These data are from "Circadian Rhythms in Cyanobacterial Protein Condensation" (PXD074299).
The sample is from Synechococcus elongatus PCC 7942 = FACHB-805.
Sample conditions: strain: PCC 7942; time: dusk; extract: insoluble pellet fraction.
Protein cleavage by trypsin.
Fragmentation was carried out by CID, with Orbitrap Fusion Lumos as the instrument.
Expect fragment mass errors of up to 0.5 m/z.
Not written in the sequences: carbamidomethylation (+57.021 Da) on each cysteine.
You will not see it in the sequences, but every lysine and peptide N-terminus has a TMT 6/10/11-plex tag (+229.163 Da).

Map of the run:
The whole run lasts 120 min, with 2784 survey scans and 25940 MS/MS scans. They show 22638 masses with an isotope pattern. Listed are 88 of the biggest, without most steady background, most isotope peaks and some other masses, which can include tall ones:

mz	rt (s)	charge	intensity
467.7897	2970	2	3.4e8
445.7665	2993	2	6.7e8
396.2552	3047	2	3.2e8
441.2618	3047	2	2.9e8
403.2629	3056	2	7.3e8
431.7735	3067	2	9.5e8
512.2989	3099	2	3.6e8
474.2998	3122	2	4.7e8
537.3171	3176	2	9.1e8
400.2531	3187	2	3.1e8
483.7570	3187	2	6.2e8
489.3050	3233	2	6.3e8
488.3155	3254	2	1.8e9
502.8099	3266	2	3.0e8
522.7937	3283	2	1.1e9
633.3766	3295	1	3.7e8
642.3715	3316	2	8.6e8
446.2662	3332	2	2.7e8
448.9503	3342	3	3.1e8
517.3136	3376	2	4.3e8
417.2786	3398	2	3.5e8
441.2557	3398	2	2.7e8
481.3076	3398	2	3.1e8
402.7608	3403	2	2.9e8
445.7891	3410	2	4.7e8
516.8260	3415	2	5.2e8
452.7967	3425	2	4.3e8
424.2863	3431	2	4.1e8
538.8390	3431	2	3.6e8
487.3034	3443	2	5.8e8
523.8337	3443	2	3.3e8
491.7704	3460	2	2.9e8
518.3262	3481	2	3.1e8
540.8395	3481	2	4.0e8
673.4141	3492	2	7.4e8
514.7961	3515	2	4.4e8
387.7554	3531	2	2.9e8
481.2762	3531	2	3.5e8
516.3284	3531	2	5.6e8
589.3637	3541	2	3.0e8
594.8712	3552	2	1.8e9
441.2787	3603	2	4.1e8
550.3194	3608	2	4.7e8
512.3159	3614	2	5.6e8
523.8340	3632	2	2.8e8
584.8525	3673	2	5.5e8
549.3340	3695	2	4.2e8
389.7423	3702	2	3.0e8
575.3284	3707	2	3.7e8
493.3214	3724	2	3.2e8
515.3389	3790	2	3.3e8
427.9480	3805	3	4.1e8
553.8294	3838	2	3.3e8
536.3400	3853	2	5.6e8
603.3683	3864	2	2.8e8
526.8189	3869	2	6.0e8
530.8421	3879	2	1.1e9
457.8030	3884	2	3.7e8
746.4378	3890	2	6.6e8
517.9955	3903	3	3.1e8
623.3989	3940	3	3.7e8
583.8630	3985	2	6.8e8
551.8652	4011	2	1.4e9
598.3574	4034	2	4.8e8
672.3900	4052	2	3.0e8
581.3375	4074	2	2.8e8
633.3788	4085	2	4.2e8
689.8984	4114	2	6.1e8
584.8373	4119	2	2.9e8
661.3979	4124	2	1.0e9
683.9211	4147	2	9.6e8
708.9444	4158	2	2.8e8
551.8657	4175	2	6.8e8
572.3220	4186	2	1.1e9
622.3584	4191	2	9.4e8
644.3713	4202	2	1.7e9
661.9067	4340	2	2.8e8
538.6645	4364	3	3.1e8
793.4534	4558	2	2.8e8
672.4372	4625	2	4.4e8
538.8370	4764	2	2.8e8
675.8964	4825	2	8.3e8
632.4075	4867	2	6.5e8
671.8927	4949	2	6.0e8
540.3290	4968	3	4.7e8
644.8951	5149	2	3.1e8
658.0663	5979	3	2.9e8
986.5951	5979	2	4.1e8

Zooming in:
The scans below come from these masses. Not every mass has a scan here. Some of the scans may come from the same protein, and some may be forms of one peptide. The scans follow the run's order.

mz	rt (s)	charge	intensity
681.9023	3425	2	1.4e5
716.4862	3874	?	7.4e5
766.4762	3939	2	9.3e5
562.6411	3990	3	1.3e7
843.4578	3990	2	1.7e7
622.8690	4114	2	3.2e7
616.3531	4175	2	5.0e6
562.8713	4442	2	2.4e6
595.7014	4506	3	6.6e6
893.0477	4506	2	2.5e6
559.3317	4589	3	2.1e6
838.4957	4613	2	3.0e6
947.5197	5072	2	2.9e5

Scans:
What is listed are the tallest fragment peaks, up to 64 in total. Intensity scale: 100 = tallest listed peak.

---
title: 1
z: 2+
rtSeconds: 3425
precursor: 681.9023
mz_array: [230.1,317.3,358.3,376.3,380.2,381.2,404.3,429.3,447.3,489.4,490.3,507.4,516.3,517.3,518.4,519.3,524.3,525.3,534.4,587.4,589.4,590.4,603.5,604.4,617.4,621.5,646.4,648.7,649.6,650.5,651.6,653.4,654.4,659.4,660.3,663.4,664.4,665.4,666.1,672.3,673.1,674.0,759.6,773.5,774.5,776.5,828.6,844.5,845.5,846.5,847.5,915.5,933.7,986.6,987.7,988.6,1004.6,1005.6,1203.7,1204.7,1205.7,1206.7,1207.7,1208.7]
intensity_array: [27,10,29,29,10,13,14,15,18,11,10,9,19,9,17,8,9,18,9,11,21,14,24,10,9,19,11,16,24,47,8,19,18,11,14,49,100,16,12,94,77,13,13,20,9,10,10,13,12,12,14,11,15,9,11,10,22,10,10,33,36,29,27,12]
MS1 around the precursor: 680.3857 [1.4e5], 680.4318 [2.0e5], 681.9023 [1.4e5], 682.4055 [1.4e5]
Candidate: SAQAGETLK, probability 99%
Assigned peaks:
376.3,y1 +K
489.4,y2 +L
776.5,y5 +GET
847.5,y6 +A
317.3,b1 +S
516.3,b3 +AQ
587.4,b4 +A
773.5,b6 +GE
987.7,b8 +TL
358.3,y1-18
774.5,b6 iso1

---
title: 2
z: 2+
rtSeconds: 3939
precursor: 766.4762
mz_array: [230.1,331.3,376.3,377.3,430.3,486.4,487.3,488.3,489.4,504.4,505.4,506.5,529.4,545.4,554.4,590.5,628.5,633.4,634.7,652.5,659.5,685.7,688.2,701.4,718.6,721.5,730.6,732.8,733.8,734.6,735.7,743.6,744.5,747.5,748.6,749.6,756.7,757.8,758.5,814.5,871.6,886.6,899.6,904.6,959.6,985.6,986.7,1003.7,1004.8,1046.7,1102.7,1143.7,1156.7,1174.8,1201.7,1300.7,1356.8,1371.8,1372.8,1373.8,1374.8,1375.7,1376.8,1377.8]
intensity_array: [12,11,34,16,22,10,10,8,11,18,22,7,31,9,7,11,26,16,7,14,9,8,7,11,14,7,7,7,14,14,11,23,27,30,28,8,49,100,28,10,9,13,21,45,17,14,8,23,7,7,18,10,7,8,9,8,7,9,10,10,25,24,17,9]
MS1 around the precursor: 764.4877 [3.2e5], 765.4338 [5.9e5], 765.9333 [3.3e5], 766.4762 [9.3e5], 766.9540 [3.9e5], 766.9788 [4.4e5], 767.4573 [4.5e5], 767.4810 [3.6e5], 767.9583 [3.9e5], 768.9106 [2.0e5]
Candidate: TVVVGEQTLK, probability 99%
Assigned peaks:
376.3,y1 +K
489.4,y2 +L
590.5,y3 +T
718.6,y4 +Q
904.6,y6 +GE
1003.7,y7 +V
1102.7,y8 +V
1201.7,y9 +V
331.3,b1 +T
430.3,b2 +V
529.4,b3 +V
628.5,b4 +V
814.5,b6 +GE
1156.7,b9 +QTL
985.6,y7-18
757.8,p-18^2
1004.8,y7 iso1

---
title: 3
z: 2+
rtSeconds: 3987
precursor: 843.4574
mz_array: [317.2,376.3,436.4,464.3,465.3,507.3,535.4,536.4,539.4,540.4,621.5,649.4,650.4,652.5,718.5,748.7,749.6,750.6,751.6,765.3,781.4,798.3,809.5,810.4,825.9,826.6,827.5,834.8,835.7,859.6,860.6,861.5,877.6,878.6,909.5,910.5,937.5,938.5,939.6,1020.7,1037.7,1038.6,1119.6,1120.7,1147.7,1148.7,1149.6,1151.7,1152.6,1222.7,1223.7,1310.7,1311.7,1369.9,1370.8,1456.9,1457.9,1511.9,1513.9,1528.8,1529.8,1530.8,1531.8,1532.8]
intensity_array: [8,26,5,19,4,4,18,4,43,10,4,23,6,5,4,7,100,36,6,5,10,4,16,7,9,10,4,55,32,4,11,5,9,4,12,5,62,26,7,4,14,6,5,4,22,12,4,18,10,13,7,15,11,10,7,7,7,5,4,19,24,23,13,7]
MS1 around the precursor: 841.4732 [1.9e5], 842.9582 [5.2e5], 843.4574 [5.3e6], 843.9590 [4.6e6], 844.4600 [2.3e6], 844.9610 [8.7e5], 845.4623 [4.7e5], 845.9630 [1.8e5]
Candidate: SFANCQPIYK, probability 99%
Assigned peaks:
376.3,y1 +K
539.4,y2 +Y
652.5,y3 +I
749.6,y4 +P
877.6,y5 +Q
1037.7,y6 +C
1151.7,y7 +N
1222.7,y8 +A
1369.9,y9 +F
317.2,b1 +S
464.3,b2 +F
535.4,b3 +A
649.4,b4 +N
809.5,b5 +C
937.5,b6 +Q
1147.7,b8 +PI
1310.7,b9 +Y
859.6,y5-18
860.6,y5-17
1020.7,y6-17
436.4,a2
507.3,a3
621.5,a4
781.4,a5
909.5,a6
1119.6,a8
834.8,p-18^2
465.3,b2 iso1
536.4,b3 iso1
540.4,y2 iso1
650.4,b4 iso1
750.6,y4 iso1
810.4,b5 iso1
861.5,y5-17 iso1
878.6,y5 iso1
938.5,b6 iso1
1038.6,y6 iso1
1148.7,b8 iso1
1152.6,y7 iso1
1223.7,y8 iso1
1311.7,b9 iso1
1370.8,y9 iso1

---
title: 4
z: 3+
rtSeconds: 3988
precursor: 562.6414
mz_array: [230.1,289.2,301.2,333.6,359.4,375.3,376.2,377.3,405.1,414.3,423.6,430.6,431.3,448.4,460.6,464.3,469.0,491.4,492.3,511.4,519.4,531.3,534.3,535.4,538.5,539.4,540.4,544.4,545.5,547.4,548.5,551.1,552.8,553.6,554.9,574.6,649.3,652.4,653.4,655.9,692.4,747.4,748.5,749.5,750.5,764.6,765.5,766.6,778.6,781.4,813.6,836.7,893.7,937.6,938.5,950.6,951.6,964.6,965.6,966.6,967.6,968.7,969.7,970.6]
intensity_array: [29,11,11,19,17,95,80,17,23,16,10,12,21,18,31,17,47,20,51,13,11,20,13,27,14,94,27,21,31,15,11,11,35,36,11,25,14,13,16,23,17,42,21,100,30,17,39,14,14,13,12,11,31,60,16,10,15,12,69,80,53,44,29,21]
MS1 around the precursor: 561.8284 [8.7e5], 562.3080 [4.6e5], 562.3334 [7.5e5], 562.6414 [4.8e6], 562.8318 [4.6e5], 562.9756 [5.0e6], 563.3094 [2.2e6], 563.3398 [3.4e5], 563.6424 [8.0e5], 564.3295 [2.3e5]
The same neutral mass as scan 3, at another charge and at about the same time. The peaks in common include scan 3's b2, b3, b4, b6, y2, y3 and y4.
Candidate: SFANCQPIYK, probability 99%
Assigned peaks:
539.4,y2 +YK
652.4,y3 +I
749.5,y4 +P
375.3,y4^2
519.4,y6^2 +CQ
464.3,b2 +SF
535.4,b3 +A
649.3,b4 +N
937.6,b6 +CQ
574.6,b8^2 +PI
655.9,b9^2 +Y
289.2,a1
540.4,y2 iso1
750.5,y4 iso1
938.5,b6 iso1

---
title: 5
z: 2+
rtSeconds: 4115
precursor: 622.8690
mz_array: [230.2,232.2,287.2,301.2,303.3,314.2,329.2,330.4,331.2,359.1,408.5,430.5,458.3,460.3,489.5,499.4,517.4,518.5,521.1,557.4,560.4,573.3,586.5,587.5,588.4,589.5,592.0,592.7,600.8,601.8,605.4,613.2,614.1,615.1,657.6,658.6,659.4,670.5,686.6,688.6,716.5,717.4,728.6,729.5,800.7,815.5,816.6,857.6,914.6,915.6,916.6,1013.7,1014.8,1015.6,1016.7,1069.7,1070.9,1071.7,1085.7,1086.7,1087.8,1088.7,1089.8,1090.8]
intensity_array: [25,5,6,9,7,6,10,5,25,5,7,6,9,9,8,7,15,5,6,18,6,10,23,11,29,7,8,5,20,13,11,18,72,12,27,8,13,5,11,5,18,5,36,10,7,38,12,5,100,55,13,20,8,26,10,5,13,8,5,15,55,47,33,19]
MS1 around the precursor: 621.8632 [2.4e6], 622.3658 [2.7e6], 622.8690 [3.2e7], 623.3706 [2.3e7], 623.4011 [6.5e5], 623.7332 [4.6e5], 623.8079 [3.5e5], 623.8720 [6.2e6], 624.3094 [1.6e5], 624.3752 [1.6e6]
Candidate: TWAAGVVVGR, probability 99%
Assigned peaks:
232.2,y2 +GR
430.5,y4 +VV
586.5,y6 +GV
657.6,y7 +A
329.2,y7^2
728.6,y8 +A
914.6,y9 +W
517.4,b2 +TW
588.4,b3 +A
659.4,b4 +A
716.5,b5 +G
815.5,b6 +V
1013.7,b8 +VV
314.2,y3-17
499.4,b2-18
303.3,a1
560.4,a3
331.2,y3 or b1
614.1,p-18^2
518.5,b2 iso1
587.5,y6 iso1
589.5,b3 iso1
658.6,y7 iso1
717.4,b5 iso1
729.5,y8 iso1
816.6,b6 iso1
915.6,y9 iso1
1014.8,b8 iso1

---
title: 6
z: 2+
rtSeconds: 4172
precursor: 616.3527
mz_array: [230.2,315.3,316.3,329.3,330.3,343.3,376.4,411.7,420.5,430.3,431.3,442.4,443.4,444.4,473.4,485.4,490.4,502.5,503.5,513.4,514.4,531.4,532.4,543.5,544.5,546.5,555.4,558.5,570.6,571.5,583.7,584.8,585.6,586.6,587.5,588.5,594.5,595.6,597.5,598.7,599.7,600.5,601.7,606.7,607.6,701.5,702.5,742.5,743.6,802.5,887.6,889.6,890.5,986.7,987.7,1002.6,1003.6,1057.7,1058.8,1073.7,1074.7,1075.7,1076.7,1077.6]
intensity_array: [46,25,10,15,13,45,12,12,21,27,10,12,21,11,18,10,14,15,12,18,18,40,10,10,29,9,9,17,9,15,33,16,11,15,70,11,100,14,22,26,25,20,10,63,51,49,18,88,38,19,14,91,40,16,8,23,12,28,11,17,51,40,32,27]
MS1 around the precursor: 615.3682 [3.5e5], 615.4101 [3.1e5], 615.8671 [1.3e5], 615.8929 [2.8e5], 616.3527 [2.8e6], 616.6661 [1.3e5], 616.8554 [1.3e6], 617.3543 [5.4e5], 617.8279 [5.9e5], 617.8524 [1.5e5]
Candidate: LSTPNPFAR, probability 99%
Assigned peaks:
490.4,y4
701.5,y6 +PN
802.5,y7 +T
889.6,y8 +S
343.3,b1 +L
430.3,b2 +S
531.4,b3 +T
742.5,b5 +PN
986.7,b7 +PF
1057.7,b8 +A
473.4,y4-17
513.4,b3-18
315.3,a1
431.3,b2 iso1
532.4,b3 iso1
702.5,y6 iso1
743.6,b5 iso1
890.5,y8 iso1
987.7,b7 iso1
1058.8,b8 iso1

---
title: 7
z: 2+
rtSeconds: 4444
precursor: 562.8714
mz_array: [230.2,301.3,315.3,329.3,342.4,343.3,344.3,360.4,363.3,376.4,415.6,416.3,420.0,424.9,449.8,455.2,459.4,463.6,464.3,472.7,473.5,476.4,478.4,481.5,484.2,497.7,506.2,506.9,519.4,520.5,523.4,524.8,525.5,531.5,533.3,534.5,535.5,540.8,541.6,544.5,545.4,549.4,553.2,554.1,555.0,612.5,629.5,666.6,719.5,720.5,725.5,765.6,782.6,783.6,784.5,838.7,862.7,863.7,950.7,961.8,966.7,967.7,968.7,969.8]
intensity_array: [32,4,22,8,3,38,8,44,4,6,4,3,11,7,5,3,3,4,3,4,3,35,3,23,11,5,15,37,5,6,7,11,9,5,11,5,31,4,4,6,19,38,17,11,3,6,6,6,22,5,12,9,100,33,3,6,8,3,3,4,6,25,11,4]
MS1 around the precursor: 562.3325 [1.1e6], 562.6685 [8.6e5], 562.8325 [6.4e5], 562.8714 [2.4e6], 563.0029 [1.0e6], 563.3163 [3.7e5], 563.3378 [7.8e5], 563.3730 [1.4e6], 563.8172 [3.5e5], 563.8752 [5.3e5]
Candidate: IPILVQGR, probability 90%
Assigned peaks:
360.4,y3 +QGR
459.4,y4 +V
230.2,y4^2
782.6,y7 +PIL
343.3,b1 +I
666.6,b4 +PIL
765.6,b5 +V
950.7,b7 +QG
535.5,b3-18
315.3,a1
525.5,a3
783.6,y7 iso1

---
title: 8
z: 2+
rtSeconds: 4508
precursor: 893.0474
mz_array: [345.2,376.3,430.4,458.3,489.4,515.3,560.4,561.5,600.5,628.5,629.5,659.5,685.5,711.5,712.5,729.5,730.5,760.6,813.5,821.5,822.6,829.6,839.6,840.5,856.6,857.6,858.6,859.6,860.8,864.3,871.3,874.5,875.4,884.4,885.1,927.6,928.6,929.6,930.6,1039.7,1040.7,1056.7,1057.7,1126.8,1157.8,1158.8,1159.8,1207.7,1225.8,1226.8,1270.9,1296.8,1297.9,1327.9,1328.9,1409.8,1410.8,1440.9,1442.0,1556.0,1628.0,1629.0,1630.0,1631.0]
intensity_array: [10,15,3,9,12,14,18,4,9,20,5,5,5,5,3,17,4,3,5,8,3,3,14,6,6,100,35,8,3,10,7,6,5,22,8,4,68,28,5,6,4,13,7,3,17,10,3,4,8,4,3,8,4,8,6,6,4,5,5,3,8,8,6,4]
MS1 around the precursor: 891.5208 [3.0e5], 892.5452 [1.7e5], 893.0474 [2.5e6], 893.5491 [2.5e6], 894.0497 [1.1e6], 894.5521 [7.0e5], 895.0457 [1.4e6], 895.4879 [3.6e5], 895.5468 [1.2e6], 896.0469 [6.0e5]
Candidate: DLGLTQAPTVALK, probability 99%
Assigned peaks:
376.3,y1 +K
489.4,y2 +L
560.4,y3 +A
659.5,y4 +V
760.6,y5 +T
857.6,y6 +P
928.6,y7 +A
1056.7,y8 +Q
1157.8,y9 +T
1270.9,y10 +L
1327.9,y11 +G
1440.9,y12 +L
345.2,b1 +D
458.3,b2 +L
515.3,b3 +G
628.5,b4 +L
729.5,b5 +T
1126.8,b9
1225.8,b10 +V
1296.8,b11 +A
1409.8,b12 +L
1039.7,y8-17
711.5,b5-18
1207.7,b10-18
430.4,a2
600.5,a4
829.6,a6
839.6,y6-18 or b6-18
884.4,p-18^2
561.5,y3 iso1
629.5,b4 iso1
730.5,b5 iso1
858.6,y6 iso1
929.6,y7 iso1
1040.7,y8-17 iso1
1057.7,y8 iso1
1158.8,y9 iso1
1226.8,b10 iso1
1297.9,b11 iso1
1328.9,y11 iso1
1410.8,b12 iso1
1442.0,y12 iso1

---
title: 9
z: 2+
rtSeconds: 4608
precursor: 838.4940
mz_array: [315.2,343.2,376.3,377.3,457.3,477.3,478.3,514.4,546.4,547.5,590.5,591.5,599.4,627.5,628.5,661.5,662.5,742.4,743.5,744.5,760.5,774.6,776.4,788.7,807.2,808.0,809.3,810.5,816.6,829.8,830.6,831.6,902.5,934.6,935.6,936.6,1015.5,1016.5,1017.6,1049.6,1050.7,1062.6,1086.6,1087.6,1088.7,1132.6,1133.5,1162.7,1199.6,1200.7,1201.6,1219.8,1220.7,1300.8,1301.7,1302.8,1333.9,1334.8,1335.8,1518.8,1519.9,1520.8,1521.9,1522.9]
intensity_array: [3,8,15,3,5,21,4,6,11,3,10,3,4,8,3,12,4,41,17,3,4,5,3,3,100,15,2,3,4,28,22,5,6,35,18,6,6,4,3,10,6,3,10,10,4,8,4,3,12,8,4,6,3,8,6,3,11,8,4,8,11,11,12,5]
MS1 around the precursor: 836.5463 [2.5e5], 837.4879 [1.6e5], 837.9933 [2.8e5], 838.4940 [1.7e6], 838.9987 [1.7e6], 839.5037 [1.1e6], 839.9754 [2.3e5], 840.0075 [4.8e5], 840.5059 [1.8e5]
Candidate: INGIDCLAITK, probability 99%
Assigned peaks:
376.3,y1 +K
477.3,y2 +T
590.5,y3 +I
661.5,y4 +A
774.6,y5 +L
934.6,y6 +C
1049.6,y7 +D
1162.7,y8 +I
1219.8,y9 +G
1333.9,y10 +N
343.2,b1 +I
457.3,b2 +N
514.4,b3 +G
627.5,b4 +I
742.4,b5 +D
902.5,b6 +C
1015.5,b7 +L
1086.6,b8 +A
1199.6,b9 +I
1300.8,b10 +T
315.2,a1
599.4,a4
829.8,p-18^2
377.3,y1 iso1
478.3,y2 iso1
591.5,y3 iso1
628.5,b4 iso1
662.5,y4 iso1
743.5,b5 iso1
935.6,y6 iso1
1016.5,b7 iso1
1050.7,y7 iso1
1200.7,b9 iso1
1220.7,y9 iso1
1301.7,b10 iso1
1334.8,y10 iso1

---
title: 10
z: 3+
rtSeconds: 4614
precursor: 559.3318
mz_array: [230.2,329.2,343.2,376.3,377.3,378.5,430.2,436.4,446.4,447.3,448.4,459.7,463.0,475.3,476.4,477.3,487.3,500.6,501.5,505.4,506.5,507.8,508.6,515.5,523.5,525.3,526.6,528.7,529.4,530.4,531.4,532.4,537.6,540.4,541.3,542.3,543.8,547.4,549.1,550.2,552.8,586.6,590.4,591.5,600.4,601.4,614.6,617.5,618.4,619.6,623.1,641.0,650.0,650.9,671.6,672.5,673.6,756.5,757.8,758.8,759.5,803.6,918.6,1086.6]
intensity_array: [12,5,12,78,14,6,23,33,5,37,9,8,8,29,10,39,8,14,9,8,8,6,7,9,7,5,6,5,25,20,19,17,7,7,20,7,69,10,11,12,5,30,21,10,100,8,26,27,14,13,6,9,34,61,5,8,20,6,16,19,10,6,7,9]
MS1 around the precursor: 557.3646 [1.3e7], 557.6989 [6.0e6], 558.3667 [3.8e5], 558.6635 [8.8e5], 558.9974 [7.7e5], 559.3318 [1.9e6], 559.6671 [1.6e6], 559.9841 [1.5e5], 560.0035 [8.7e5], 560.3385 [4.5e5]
The same neutral mass as scan 9, at another charge and at about the same time. Recurring here: scan 9's b1, b8, y1, y2 and y3.
Candidate: INGIDCLAITK, probability 90%
Assigned peaks:
376.3,y1 +K
477.3,y2 +T
590.4,y3 +I
525.3,y7^2
343.2,b1 +I
508.6,b7^2
1086.6,b8 +A
543.8,b8^2
600.4,b9^2 +I
650.9,b10^2 +T
377.3,y1 iso1
591.5,y3 iso1

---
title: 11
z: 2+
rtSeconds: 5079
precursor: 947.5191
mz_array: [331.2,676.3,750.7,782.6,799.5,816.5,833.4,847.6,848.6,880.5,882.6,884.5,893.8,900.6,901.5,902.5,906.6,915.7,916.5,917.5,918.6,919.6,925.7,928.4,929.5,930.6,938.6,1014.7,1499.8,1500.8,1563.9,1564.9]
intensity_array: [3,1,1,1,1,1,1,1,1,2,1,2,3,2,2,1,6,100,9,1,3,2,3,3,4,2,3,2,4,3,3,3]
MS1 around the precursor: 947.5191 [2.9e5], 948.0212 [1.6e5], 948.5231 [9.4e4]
Candidate: TPLTCVIGM[Oxidation]SSTLLR, probability 90%
Assigned peaks:
676.3,y6
1563.9,y14
331.2,b1 +T
901.5,b6
1014.7,b7 +I
884.5,b6-17
938.6,p-18^2
902.5,b6 iso1
1564.9,y14 iso1

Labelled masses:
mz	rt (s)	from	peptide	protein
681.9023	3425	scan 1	SAQAGETLK	pheT
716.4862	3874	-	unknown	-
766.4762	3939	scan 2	TVVVGEQTLK	purA
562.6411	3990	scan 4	SFANCQPIYK	purA
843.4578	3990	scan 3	SFANCQPIYK	purA
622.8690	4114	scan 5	TWAAGVVVGR	pheT
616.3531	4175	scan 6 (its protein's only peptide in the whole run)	LSTPNPFAR	dnaA (rests on one peptide)
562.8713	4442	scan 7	IPILVQGR	cikA
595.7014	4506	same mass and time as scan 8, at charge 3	DLGLTQAPTVALK	trpD
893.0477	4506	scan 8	DLGLTQAPTVALK	trpD
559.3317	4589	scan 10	INGIDCLAITK	purA
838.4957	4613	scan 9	INGIDCLAITK	purA
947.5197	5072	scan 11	TPLTCVIGM[Oxidation]SSTLLR	cikA

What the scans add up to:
- Scans 1 and 5: 2 peptides of Phenylalanine--tRNA ligase beta subunit (pheT, P74764). These scans cover residues 40-49 and 288-296 of its 810 residues.
- Scans 2, 3, 4, 9 and 10: 3 peptides of Adenylosuccinate synthetase (purA, Q31KI0). These scans cover residues 42-51, 320-330 and 362-371 of its 444 residues.
- Scans 7 and 11: 2 peptides of Circadian input-output histidine kinase CikA (cikA, Q9KHI5). These scans cover residues 301-308 and 397-411 of its 754 residues.